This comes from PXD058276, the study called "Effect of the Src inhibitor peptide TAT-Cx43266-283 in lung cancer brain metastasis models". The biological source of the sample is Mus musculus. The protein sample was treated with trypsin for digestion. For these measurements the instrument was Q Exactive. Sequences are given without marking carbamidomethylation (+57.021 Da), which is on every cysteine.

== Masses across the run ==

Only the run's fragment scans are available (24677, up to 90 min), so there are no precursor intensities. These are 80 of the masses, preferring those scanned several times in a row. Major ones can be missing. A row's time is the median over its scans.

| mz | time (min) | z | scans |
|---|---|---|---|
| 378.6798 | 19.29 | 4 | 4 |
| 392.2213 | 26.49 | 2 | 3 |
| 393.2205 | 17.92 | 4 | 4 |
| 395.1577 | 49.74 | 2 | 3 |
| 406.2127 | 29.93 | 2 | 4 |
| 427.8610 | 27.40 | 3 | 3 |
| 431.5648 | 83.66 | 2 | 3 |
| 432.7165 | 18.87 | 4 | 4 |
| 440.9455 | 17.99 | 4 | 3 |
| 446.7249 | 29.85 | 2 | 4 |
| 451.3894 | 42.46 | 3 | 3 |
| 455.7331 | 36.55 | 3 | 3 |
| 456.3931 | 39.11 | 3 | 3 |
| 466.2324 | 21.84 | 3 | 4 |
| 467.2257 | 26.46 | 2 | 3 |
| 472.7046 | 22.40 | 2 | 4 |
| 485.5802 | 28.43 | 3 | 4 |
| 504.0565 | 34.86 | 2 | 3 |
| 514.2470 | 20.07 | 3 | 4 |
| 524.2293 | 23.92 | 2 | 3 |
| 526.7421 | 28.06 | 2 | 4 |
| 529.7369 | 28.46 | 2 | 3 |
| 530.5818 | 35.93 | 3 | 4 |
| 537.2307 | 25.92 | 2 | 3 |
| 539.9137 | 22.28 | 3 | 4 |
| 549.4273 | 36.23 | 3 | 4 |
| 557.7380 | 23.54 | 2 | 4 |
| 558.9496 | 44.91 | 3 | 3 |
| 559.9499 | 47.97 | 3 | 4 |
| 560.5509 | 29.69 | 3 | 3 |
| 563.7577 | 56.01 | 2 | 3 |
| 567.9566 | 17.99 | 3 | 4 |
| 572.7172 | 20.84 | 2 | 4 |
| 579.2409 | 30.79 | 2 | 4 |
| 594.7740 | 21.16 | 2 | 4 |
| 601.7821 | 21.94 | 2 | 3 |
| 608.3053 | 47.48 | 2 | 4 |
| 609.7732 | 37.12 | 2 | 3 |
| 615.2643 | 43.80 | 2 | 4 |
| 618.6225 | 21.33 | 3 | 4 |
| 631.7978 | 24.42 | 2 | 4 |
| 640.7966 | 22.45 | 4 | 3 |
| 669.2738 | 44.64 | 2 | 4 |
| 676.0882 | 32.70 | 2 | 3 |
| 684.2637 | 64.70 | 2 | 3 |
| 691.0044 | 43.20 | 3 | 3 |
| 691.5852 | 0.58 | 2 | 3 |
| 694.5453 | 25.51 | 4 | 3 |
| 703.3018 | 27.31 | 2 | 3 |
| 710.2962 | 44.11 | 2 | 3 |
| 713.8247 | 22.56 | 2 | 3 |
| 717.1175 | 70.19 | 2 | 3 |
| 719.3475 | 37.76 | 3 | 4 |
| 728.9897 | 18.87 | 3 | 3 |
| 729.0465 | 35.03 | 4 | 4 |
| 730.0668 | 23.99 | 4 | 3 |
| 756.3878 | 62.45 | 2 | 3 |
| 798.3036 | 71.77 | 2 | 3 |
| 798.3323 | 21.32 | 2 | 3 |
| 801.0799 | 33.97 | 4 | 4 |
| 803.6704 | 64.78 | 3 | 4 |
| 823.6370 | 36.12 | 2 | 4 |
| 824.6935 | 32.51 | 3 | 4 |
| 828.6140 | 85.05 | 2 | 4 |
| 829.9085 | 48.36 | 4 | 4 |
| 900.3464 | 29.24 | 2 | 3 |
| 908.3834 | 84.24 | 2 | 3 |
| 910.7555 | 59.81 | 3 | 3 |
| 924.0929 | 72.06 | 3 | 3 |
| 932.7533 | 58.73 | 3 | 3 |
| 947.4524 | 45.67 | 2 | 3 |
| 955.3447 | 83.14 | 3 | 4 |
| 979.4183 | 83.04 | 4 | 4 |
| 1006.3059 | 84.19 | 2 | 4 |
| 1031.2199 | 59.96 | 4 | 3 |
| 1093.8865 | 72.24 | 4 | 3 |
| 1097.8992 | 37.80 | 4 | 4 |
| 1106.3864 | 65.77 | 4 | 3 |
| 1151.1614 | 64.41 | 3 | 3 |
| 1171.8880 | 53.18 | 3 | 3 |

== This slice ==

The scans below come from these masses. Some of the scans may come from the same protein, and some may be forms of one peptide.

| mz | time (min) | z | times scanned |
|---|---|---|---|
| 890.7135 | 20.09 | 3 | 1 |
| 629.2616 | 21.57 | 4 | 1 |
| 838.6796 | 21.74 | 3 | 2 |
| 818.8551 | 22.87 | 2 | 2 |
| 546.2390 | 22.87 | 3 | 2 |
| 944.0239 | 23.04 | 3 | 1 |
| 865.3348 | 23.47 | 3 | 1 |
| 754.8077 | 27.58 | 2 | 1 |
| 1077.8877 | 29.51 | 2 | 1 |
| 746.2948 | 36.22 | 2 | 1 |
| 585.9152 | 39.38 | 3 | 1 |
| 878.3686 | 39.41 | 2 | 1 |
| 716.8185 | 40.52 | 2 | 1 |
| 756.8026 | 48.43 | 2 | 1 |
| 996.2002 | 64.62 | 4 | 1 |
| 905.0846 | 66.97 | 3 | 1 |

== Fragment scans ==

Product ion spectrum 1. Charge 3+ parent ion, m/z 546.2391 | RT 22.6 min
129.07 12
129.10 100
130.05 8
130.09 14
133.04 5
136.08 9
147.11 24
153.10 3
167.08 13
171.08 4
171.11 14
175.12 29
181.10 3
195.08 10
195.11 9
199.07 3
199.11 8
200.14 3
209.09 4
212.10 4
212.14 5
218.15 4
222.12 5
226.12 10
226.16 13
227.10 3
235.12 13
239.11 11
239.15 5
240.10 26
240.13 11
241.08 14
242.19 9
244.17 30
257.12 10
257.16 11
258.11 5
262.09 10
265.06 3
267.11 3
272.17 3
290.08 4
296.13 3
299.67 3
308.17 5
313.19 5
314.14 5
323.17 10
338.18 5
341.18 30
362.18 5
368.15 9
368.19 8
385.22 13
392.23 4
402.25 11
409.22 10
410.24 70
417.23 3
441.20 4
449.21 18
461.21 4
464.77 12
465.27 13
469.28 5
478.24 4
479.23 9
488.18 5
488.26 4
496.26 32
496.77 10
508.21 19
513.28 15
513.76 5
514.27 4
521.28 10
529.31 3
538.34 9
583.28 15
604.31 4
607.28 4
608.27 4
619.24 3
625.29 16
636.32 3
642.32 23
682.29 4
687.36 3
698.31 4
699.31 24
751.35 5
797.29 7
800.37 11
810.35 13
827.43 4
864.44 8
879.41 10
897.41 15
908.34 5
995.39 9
Assignment: KQQQEPTCEPS(+79.97)PK
Reliability: high
Source protein: High mobility group protein HMGI-C (Hmga2, P52927)
Peak annotations: y1-H2O 129.10, y1-NH3 130.09, imm. C(cam) 133.04, y1 147.11, y2-H2O 226.16, b2-H2O 239.15, b2-NH3 240.13, y2 244.17, b2 257.16, y3-H3PO4 313.19, b3-NH3 368.19, b3 385.22, y4-H3PO4 410.24, y8-H3PO4 2+ 449.21, int. EPTC 488.18, b4-NH3 496.26, y4 508.21, b4 513.28, b5-NH3 625.29, b5 642.32, y6-H3PO4 699.31, y6 797.29, y7-H3PO4 800.37, y8-H3PO4 897.41, y8 995.39

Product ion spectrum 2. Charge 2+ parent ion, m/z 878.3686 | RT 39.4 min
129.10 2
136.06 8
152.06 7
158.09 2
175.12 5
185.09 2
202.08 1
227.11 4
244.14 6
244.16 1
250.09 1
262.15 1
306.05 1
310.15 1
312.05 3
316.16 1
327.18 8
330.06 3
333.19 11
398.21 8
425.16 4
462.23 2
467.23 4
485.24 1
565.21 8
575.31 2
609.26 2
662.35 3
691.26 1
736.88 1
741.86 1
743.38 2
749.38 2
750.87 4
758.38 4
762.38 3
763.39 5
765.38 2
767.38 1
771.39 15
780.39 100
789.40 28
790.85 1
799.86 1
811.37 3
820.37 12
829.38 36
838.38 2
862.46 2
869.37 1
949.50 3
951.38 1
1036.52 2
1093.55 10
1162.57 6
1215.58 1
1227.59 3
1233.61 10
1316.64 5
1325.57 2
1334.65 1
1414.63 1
Assignment: SRT(+79.97)AS(+79.97)GSSVTSLEGTR
Reliability: medium
Runners-up: S(+79.97)RTAS(+79.97)GSSVTSLEGTR [very low]
The fragments leave the site open.
Source protein: Protein NDRG1 (Ndrg1, Q62433)
Peak annotations, taking the likeliest candidate: y1-NH3 158.09, y1 175.12, b2-NH3 227.11, b2 244.14, y3-NH3 316.16, b3-H3PO4 327.18, y3 333.19, b4-H3PO4 398.21, b3 425.16, y4 462.23, b5-H3PO4 565.21, y5 575.31, y6 662.35, y7 763.39, parent-H3PO4 2+ 829.38, y8 862.46, parent-H2O 2+ 869.37, y9 949.50, y10 1036.52, y11 1093.55, y12-H3PO4 1162.57, y13-H3PO4 1233.61, b13-H3PO4 1325.57, y14-H3PO4 1414.63

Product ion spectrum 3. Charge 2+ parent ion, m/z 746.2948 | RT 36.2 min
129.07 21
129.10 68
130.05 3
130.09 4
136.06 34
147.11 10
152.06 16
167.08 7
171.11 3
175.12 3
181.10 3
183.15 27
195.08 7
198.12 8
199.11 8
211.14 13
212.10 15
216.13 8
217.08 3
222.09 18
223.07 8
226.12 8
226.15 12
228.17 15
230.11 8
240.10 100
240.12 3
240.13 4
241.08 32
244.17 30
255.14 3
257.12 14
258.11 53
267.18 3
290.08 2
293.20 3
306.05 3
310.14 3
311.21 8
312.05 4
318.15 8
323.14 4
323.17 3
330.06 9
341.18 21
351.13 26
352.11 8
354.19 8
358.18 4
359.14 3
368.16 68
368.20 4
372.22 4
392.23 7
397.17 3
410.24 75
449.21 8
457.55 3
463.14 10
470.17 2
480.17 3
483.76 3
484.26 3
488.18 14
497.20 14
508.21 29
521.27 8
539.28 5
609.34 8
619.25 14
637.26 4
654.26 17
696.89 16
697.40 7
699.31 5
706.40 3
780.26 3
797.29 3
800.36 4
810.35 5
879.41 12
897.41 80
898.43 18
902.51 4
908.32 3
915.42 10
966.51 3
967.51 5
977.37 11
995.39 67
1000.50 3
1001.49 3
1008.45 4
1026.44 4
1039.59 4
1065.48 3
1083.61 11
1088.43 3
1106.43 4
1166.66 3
Against scan 1, the neutral mass is about 145.12 Da lighter. Recurring here: that scan's y1, y2, y4, y6 and y8. Shifted by that mass: that scan's b3 to 240.10 (b2 here), b4 to 368.16 (b3 here), b5 to 497.20 (b4 here).
Assignment: (-17.03)-QQQEPTCEPS(+79.97)PK
Reliability: high
Source protein: High mobility group protein HMGI-C (Hmga2, P52927)
Peak annotations: y1-H2O 129.10, y1-NH3 130.09, y1 147.11, int. PT-CO 171.11, int. PT-H2O 181.10, int. PT 199.11, a2 212.10, b2-H2O 222.09, b2-NH3 223.07, y2-H2O 226.15, int. QE-CO 230.11, b2 240.10, y2 244.17, int. QQ 257.12, int. QE 258.11, int. CE 290.08, b3-NH3 351.13, int. PTC 359.14, b3 368.16, y4-H3PO4 410.24, y8-H3PO4 2+ 449.21, b4-NH3 480.17, int. EPTC 488.18, b4 497.20, y4 508.21, y5-H3PO4 539.28, y5-H2O 619.25, y5 637.26, y6-H3PO4 699.31, y6-NH3 780.26, y6 797.29, y7-H3PO4 800.36, y8-H3PO4 897.41, y8-H2O 977.37, y8 995.39, y9-H3PO4 1026.44, y9-H2O 1106.43

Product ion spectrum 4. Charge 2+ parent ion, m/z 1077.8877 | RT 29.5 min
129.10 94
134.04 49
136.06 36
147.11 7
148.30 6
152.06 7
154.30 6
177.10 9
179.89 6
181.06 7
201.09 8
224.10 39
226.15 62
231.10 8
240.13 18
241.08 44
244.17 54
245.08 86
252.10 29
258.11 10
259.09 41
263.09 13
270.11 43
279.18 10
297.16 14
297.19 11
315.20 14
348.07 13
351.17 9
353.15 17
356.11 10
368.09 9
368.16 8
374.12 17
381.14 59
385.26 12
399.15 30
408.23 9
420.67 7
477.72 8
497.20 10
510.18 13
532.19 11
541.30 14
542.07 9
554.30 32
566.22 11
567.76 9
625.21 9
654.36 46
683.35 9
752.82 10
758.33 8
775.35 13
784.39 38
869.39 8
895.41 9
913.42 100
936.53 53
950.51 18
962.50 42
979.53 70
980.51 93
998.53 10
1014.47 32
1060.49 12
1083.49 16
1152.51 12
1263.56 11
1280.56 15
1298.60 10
Assignment: KPAQETEETS(+79.97)SQES(+79.97)AEED
Reliability: low
Runners-up: KPAQETEETSS(+79.97)QES(+79.97)AEED [very low]; KPAQETEETS(+79.97)S(+79.97)QESAEED [very low]
The fragments leave the site open.
Source protein: High mobility group protein HMGI-C (Hmga2, P52927)
Peak annotations, taking the likeliest candidate: y1 134.04, b2 226.15, y2-H2O 245.08, y2 263.09, b3-H2O 279.18, int. PAQ 297.16, b3 297.19, int. ES(+79.97)A 368.09, y3-H2O 374.12, b4-NH3 408.23, y5-H3PO4 532.19, b5 554.30, b7 784.39, b8-H2O 895.41, b8 913.42, b9 1014.47, b10-H3PO4 1083.49, b12-H3PO4 1298.60

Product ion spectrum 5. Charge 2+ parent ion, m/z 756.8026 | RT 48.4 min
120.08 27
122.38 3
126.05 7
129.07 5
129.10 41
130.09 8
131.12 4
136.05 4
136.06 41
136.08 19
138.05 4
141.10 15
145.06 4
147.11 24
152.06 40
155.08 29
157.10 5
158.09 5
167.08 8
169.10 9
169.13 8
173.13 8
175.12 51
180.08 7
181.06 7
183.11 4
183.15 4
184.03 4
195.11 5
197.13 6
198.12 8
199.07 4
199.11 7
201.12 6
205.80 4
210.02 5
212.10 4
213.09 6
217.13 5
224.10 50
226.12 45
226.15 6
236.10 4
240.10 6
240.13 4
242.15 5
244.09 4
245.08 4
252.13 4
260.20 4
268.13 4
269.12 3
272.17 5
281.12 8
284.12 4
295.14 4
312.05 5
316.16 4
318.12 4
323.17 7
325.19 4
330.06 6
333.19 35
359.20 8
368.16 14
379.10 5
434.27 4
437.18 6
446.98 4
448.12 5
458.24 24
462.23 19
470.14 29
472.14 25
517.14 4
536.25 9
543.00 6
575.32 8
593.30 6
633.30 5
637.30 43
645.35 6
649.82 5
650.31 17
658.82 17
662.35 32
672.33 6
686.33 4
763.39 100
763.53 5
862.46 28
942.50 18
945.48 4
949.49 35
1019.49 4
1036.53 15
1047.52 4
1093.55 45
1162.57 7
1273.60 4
Assignment: T(+79.97)AS(+79.97)GSSVTSLEGTR
Reliability: high
Source protein: Protein NDRG1 (Ndrg1, Q62433)
Peak annotations: b2-H3PO4 155.08, y1-NH3 158.09, y1 175.12, y3-NH3 316.16, y3 333.19, b4-H3PO4 379.10, y4 462.23, y5 575.32, y6 662.35, y7 763.39, y8 862.46, y9 949.49, y10 1036.53, y11 1093.55, y12-H3PO4 1162.57

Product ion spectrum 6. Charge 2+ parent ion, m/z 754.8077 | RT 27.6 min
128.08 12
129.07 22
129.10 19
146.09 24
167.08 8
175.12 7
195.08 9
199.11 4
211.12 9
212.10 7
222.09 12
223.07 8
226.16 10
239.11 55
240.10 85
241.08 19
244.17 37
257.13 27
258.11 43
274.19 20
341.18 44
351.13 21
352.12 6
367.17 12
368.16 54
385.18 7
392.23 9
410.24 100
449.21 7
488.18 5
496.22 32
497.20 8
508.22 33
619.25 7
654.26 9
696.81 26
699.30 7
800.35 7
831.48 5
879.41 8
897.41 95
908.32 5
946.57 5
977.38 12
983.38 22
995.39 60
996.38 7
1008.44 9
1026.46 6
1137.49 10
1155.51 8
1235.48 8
Compared with scan 3, the neutral mass is about 17.03 Da heavier. The peaks in common include scan 3's y2, y4 and y8. Shifted by that mass: scan 3's b2 to 257.13, b3 to 385.18.
Assignment: QQQEPTCEPS(+79.97)PK
Reliability: high
Source protein: High mobility group protein HMGI-C (Hmga2, P52927)
Peak annotations: y1-H2O 129.10, int. PT 199.11, y2-H2O 226.16, b2-H2O 239.11, b2-NH3 240.10, y2 244.17, b2 257.13, int. QE 258.11, b3-H2O 367.17, b3-NH3 368.16, b3 385.18, y4-H3PO4 410.24, y8-H3PO4 2+ 449.21, int. EPTC 488.18, b4-H2O 496.22, b4-NH3 497.20, y4 508.22, y5-H2O 619.25, y8-H3PO4 897.41, y8-H2O 977.38, b8-H2O 983.38, y8 995.39, y9-H3PO4 1026.46

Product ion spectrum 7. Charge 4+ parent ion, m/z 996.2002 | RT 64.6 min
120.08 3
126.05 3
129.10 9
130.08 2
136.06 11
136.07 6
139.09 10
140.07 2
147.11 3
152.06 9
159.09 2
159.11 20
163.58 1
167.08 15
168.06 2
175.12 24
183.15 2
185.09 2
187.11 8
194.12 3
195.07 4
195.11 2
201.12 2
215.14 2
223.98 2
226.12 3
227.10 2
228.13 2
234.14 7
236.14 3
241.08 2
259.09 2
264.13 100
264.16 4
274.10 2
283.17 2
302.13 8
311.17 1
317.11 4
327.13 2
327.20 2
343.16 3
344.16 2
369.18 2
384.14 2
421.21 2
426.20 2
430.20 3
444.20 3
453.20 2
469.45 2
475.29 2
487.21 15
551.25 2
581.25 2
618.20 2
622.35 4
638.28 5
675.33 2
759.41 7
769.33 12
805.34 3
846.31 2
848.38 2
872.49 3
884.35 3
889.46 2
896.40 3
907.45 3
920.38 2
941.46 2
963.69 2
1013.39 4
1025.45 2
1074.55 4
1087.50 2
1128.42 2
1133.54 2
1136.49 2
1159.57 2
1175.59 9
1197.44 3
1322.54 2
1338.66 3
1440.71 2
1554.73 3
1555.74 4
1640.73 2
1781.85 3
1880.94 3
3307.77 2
Assignment: S(+79.97)PPPPEEEAKDEEEDQTLVNLDTYTSDLHFQISK
Reliability: medium
Runners-up: SPPPPEEEAKDEEEDQT(+79.97)LVNLDTYTSDLHFQISK [very low]
The fragments leave the site open.
Source protein: Heterogeneous nuclear ribonucleoprotein U-like protein 2 (Hnrnpul2, Q00PI9)
Peak annotations, taking the likeliest candidate: imm. F 120.08, y1-H2O 129.10, y1-NH3 130.08, imm. Y 136.07, y1 147.11, b2-H3PO4 167.08, int. PP 195.11, int. IS 201.12, int. TL 215.14, int. PE 227.10, int. NL 228.13, y2 234.14, int. EE-H2O 241.08, int. EE 259.09, b3-H3PO4 264.13, int. NLD 343.16, int. PPPE 421.21, int. EAKD 444.20, int. PPEE 453.20, y4 475.29, y5 622.35, y6 759.41, y7 872.49, y9 1074.55, y10 1175.59, b23 2+ 1322.54, y11 1338.66, y13 1554.73, y13 M+1 1555.74, y28-NH3 2+ 1640.73, y15 1781.85, y16 1880.94

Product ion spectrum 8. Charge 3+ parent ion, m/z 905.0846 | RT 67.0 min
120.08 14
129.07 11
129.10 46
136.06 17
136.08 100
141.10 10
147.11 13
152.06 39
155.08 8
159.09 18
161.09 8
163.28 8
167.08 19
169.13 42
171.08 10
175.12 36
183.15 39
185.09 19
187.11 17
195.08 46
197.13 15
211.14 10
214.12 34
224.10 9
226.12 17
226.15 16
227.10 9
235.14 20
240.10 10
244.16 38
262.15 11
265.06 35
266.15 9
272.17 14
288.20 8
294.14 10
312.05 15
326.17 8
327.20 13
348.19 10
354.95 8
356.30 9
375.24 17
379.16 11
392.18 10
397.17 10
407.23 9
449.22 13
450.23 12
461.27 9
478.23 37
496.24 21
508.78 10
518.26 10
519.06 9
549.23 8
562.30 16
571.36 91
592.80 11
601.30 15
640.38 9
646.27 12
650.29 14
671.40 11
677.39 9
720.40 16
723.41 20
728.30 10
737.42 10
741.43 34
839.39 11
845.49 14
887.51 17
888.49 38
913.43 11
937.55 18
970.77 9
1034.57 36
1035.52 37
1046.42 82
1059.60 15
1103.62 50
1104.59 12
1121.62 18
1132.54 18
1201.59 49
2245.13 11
Assignment: EPTSVSDSENIAAIPS(+79.97)PVTS(+79.97)PVLSR
Reliability: fairly high
Source protein: Phospholipase DDHD1 (Ddhd1, Q80YA3)
Peak annotations: y1 175.12, b2 227.10, y2 262.15, y3 375.24, b4-H2O 397.17, b5-H2O 496.24, y9 2+ 518.26, y5 571.36, y11-H3PO4 2+ 601.30, y6-H3PO4 640.38, y11 2+ 650.29, y7-H3PO4 741.43, y7 839.39, y9-H3PO4 937.55, y9 1035.52, b10 1046.42, y11-H3PO4 1201.59

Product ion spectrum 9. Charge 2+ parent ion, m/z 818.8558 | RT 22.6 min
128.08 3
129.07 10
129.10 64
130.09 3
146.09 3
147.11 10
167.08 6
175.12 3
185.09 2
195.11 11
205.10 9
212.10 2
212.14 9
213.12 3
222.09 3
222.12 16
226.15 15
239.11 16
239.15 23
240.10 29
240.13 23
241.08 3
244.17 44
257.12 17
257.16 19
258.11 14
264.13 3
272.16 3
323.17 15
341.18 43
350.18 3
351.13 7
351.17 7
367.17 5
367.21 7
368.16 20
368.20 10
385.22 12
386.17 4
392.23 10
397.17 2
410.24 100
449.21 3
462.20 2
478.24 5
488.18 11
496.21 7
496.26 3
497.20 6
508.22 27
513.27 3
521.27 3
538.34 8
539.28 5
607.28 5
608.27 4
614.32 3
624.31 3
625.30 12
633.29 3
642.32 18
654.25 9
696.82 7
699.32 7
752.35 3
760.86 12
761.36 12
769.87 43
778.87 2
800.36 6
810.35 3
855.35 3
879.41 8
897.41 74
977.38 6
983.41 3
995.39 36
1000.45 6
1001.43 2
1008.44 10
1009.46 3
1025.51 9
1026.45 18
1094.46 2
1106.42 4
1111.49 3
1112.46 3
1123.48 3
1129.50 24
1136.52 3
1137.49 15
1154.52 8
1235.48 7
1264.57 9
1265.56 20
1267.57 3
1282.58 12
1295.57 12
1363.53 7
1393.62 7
The same neutral mass as scan 1, at another charge and at about the same time. Shared peaks include that scan's b2, b3, b4, b5, y1, y2, y4 and y8.
Assignment: KQQQEPTCEPS(+79.97)PK
Reliability: high
Source protein: High mobility group protein HMGI-C (Hmga2, P52927)
Peak annotations: y1-H2O 129.10, y1-NH3 130.09, y1 147.11, y2-H2O 226.15, b2-H2O 239.15, int. QE-H2O 240.10, b2-NH3 240.13, y2 244.17, int. QQ 257.12, b2 257.16, int. QE 258.11, b3-H2O 367.21, int. QQE-H2O 368.16, b3-NH3 368.20, b3 385.22, int. QQE 386.17, y4-H3PO4 410.24, y8-H3PO4 2+ 449.21, int. EPTC 488.18, y4 508.22, b4 513.27, y5-H3PO4 539.28, a5 614.32, b5-H2O 624.31, b5-NH3 625.30, b5 642.32, b12-H3PO4 2+ 696.82, y6-H3PO4 699.32, parent-H3PO4 2+ 769.87, y7-H3PO4 800.36, y8-H3PO4 897.41, y8-H2O 977.38, y8 995.39, b8 1000.45, y9-H3PO4 1026.45, y9-H2O 1106.42, b9-H2O 1111.49, b9-NH3 1112.46, b9 1129.50, y10-H3PO4 1154.52, y10-NH3 1235.48, y11-H3PO4 1282.58, b11-H3PO4 1295.57, y11-NH3 1363.53

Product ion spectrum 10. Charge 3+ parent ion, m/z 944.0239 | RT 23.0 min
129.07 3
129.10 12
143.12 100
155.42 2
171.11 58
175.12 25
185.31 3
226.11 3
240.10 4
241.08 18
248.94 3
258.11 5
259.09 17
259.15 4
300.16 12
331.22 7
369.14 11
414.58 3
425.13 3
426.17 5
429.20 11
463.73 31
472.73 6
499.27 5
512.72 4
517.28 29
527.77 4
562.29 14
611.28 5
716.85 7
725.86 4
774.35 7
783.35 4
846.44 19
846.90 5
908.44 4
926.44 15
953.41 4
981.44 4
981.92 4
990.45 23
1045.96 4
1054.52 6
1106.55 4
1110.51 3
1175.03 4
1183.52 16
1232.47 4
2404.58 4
Assignment: unknown

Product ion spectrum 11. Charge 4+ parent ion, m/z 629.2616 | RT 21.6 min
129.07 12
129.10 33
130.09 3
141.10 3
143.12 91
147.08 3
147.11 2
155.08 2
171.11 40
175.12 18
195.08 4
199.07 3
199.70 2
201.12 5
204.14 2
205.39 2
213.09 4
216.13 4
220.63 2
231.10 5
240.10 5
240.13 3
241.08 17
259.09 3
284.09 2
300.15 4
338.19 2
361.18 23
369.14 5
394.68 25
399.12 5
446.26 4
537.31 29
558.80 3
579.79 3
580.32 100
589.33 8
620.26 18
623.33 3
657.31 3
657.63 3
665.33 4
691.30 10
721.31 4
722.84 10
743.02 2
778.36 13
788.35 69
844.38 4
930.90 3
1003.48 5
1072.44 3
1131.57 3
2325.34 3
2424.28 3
Assignment: AVEEQGDDQDS(+79.97)EKSKPAGSDGER
Reliability: high
Source protein: Heterogeneous nuclear ribonucleoprotein U-like protein 2 (Hnrnpul2, Q00PI9)
Peak annotations: int. AG 129.07, a2 143.12, b2 171.11, y1 175.12, int. KS 216.13, int. EE-CO 231.10, int. EE-H2O 241.08, int. EE 259.09, b3 300.15, y3 361.18, y8 2+ 394.68, y6 620.26, y13-H3PO4 2+ 665.33, y7 691.30, y14-H3PO4 2+ 722.84, y8 788.35, y16-H3PO4 2+ 844.38, y10 1003.48, y11 1131.57

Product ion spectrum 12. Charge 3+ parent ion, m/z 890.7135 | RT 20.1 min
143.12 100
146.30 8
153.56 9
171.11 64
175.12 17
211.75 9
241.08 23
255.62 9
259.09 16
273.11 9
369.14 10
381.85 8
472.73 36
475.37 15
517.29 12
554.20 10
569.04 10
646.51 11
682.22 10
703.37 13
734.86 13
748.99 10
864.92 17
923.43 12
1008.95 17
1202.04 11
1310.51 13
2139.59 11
Assignment: AVEEQGDDQDSEKS(+79.97)KPAGSDGERR
Reliability: very low
Runners-up: AVEEQGDDQDS(+79.97)EKSKPAGSDGERR [very low]
The fragments leave the site open.
Source protein: Heterogeneous nuclear ribonucleoprotein U-like protein 2 (Hnrnpul2, Q00PI9), if the peptide is right
Peak annotations, taking the likeliest candidate: a2 143.12, b2 171.11, y1 175.12, int. EE-H2O 241.08, int. EE 259.09, y9 2+ 472.73, y4 517.29, y16-H3PO4 2+ 864.92

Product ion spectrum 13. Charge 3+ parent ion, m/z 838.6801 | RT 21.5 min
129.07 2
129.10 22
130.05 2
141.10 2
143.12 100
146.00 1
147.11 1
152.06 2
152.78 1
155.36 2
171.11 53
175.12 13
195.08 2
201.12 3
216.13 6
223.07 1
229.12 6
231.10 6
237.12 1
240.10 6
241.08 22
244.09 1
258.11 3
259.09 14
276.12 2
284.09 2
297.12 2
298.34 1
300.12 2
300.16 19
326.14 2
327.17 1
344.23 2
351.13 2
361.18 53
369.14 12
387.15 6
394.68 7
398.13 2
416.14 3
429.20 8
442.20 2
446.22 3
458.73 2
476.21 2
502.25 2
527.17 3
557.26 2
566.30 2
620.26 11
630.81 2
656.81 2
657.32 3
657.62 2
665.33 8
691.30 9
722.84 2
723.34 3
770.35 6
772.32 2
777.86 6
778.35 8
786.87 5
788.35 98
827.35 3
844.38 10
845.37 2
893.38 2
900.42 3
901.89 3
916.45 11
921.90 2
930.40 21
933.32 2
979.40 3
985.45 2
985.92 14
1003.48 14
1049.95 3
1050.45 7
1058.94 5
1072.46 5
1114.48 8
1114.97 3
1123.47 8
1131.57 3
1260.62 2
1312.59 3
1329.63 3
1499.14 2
Same neutral mass as scan 11, in a different charge state and at about the same time. Shared peaks include that scan's y1, y3, y6, y7, y8, y8 2+, y10 and y11.
Assignment: AVEEQGDDQDS(+79.97)EKSKPAGSDGER
Reliability: high
Source protein: Heterogeneous nuclear ribonucleoprotein U-like protein 2 (Hnrnpul2, Q00PI9)
Peak annotations: int. AG 129.07, a2 143.12, b2 171.11, y1 175.12, int. VE-CO 201.12, int. KS 216.13, int. VE 229.12, int. EE-CO 231.10, int. EQ-H2O 240.10, int. EE-H2O 241.08, int. DQ 244.09, int. EQ 258.11, int. EE 259.09, b3 300.16, int. KSK 344.23, y3 361.18, int. EEQ-H2O 369.14, int. EEQ 387.15, y8 2+ 394.68, int. QGDD 416.14, b4 429.20, y9 2+ 458.73, y4 476.21, y10 2+ 502.25, b5 557.26, y11 2+ 566.30, y6 620.26, y12 2+ 630.81, y13-H3PO4 2+ 665.33, y7 691.30, y14-H3PO4 2+ 722.84, y14-H3PO4 2+ M+1 723.34, y8-H2O 770.35, y15-H3PO4 2+ 786.87, y8 788.35, y15-NH3 2+ 827.35, y16-H3PO4 2+ 844.38, y16 2+ 893.38, y17-H3PO4 2+ 901.89, y9 916.45, y18-H3PO4 2+ 930.40, y18 2+ 979.40, y10 1003.48, y20-H3PO4 2+ 1058.94, y21-H3PO4 2+ 1123.47, y11 1131.57, y12 1260.62, y13-H3PO4 1329.63

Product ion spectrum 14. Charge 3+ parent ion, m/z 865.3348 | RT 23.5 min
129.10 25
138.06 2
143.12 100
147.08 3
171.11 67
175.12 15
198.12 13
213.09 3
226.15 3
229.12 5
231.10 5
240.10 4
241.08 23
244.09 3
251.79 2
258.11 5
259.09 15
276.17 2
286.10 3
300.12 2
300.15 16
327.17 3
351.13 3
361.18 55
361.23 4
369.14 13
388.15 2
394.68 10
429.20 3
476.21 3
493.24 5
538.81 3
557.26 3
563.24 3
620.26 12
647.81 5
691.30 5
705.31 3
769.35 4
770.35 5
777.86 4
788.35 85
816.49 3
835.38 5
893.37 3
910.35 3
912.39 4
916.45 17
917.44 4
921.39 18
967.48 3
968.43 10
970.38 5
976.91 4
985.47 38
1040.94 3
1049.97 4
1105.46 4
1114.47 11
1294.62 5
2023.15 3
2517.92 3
Relative to scan 13, the neutral mass is about 79.96 Da heavier. The peaks in common include that scan's y1, y3, y4, y6, y7, y8, y8 2+ and y9.
Assignment: AVEEQGDDQDS(+79.97)EKS(+79.97)KPAGSDGER
Reliability: high
Source protein: Heterogeneous nuclear ribonucleoprotein U-like protein 2 (Hnrnpul2, Q00PI9)
Peak annotations: a2 143.12, b2 171.11, y1 175.12, int. KP 226.15, int. VE 229.12, int. EE-CO 231.10, int. EQ-H2O 240.10, int. EE-H2O 241.08, int. DQ 244.09, int. EQ 258.11, int. EE 259.09, b3 300.15, y3 361.18, y8 2+ 394.68, b4 429.20, y4 476.21, y10-H3PO4 2+ 493.24, b5 557.26, y5 563.24, y6 620.26, y7 691.30, y13-H3PO4 2+ 705.31, y8-H2O 770.35, y8 788.35, y9 916.45, y18-H3PO4 2+ 970.38, y10-H3PO4 985.47

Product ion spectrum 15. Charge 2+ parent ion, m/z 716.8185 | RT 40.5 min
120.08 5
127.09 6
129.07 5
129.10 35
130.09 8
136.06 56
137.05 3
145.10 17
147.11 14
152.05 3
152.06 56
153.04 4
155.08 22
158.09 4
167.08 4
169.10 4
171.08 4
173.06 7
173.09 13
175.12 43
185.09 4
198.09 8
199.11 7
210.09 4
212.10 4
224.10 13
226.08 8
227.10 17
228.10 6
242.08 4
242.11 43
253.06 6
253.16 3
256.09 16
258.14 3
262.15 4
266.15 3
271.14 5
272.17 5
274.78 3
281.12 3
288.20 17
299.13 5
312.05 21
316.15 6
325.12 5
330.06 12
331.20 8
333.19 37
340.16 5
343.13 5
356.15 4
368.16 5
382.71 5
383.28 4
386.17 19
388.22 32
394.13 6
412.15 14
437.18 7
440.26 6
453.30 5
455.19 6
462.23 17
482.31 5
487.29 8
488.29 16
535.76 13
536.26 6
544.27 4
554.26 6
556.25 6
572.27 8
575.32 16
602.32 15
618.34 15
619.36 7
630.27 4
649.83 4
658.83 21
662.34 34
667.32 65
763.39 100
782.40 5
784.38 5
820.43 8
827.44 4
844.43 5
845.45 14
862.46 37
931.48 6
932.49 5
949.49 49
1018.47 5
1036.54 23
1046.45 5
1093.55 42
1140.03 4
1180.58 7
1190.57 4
Relative to scan 5, this peptide measures about 79.97 Da lighter. The peaks in common include that scan's y4, y5, y6, y7, y8, y9, y10 and y11.
Assignment: T(+79.97)ASGSSVTSLEGTR
Reliability: medium
Runners-up: TAS(+79.97)GSSVTSLEGTR [very low]
The fragments leave the site open.
Source protein: Protein NDRG1 (Ndrg1, Q62433)
Peak annotations, taking the likeliest candidate: b2-H3PO4 155.08, y1-NH3 158.09, y1 175.12, b3-H3PO4 242.11, b2 253.06, b4-H3PO4 299.13, y3 333.19, b5-H3PO4 386.17, y4 462.23, b7-H3PO4 572.27, y5 575.32, y6 662.34, y7 763.39, y8-NH3 845.45, y8 862.46, y9-H2O 931.48, y9 949.49, y10 1036.54, y11 1093.55, y12 1180.58

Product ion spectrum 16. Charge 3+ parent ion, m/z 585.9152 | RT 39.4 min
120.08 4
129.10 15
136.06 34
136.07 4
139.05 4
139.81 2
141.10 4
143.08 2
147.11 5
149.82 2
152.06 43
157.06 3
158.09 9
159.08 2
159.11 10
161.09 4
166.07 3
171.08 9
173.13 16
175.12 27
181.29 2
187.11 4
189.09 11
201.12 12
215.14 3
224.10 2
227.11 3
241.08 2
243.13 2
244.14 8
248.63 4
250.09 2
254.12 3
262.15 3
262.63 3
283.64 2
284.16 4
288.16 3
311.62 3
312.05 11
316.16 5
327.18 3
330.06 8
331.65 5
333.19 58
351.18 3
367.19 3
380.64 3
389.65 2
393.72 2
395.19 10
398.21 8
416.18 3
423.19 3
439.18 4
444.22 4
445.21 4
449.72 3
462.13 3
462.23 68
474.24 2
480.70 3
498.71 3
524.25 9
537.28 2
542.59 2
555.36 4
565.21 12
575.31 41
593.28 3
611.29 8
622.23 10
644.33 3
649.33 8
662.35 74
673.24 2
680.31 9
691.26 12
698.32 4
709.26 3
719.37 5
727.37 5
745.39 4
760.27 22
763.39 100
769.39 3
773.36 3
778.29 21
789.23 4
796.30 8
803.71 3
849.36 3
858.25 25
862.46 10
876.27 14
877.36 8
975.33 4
Compared with scan 5, this peptide measures about 243.13 Da heavier. Recurring here: scan 5's y1, y3, y4, y5, y6, y7 and y8.
Assignment: SRT(+79.97)AS(+79.97)GSSVTSLEGTR
Reliability: fairly high
Source protein: Protein NDRG1 (Ndrg1, Q62433)
Peak annotations: y1-NH3 158.09, int. GT 159.08, int. SV-CO 159.11, int. TS-CO 161.09, int. TS-H2O 171.08, int. VT-CO 173.13, y1 175.12, int. SV 187.11, int. TS 189.09, int. VT 201.12, int. LE-CO 215.14, b2-NH3 227.11, int. LE 243.13, b2 244.14, y5 2+ 288.16, b6-H3PO4 2+ 311.62, y3-NH3 316.16, b3-H3PO4 327.18, y3 333.19, b4-H3PO4 398.21, y4-H2O 444.22, y4-NH3 445.21, y4 462.23, b10-H3PO4 2+ 498.71, b5-H3PO4 565.21, y5 575.31, b6-H3PO4 622.23, y6-H2O 644.33, y6 662.35, b7-H3PO4 709.26, y7-H2O 745.39, y7 763.39, b7-H2O 789.23, b8-H3PO4 796.30, y8 862.46, b8-H2O 876.27, b9-H2O 975.33

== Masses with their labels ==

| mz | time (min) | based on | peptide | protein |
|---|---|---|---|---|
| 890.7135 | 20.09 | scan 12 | AVEEQGDDQDSEKS(+79.97)KPAGSDGERR (only a guess) | Hnrnpul2, if the peptide is right |
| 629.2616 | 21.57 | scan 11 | AVEEQGDDQDS(+79.97)EKSKPAGSDGER | Hnrnpul2 |
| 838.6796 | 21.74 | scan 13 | AVEEQGDDQDS(+79.97)EKSKPAGSDGER | Hnrnpul2 |
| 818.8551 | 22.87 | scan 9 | KQQQEPTCEPS(+79.97)PK | Hmga2 |
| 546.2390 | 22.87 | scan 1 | KQQQEPTCEPS(+79.97)PK | Hmga2 |
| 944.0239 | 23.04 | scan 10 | not assigned | - |
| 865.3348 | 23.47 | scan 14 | AVEEQGDDQDS(+79.97)EKS(+79.97)KPAGSDGER | Hnrnpul2 |
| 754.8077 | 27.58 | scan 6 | QQQEPTCEPS(+79.97)PK | Hmga2 |
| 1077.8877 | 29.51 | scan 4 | KPAQETEETS(+79.97)SQES(+79.97)AEED (site uncertain) | Hmga2 |
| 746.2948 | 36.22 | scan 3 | (-17.03)-QQQEPTCEPS(+79.97)PK | Hmga2 |
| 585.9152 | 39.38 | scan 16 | SRT(+79.97)AS(+79.97)GSSVTSLEGTR | Ndrg1 |
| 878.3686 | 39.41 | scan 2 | SRT(+79.97)AS(+79.97)GSSVTSLEGTR (site uncertain) | Ndrg1 |
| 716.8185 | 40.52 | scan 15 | T(+79.97)ASGSSVTSLEGTR (site uncertain) | Ndrg1 |
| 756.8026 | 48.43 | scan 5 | T(+79.97)AS(+79.97)GSSVTSLEGTR | Ndrg1 |
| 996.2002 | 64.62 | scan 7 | S(+79.97)PPPPEEEAKDEEEDQTLVNLDTYTSDLHFQISK (site uncertain) | Hnrnpul2 |
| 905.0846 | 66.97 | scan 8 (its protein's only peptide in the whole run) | EPTSVSDSENIAAIPS(+79.97)PVTS(+79.97)PVLSR | Ddhd1 (rests on one peptide) |

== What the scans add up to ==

- Scans 1, 3, 4, 6 and 9: 3 peptides of High mobility group protein HMGI-C (Hmga2, P52927). These scans cover residues 34-46 and 91-108 of its 108 residues.
- Scans 2, 5, 15 and 16: 2 peptides of Protein NDRG1 (Ndrg1, Q62433). These scans cover residues 326-341 of its 394 residues.
- Scans 7, 11, 13 and 14: 2 peptides of Heterogeneous nuclear ribonucleoprotein U-like protein 2 (Hnrnpul2, Q00PI9). These scans cover residues 173-195 and 226-259 of its 745 residues. Scan 12 may belong here too.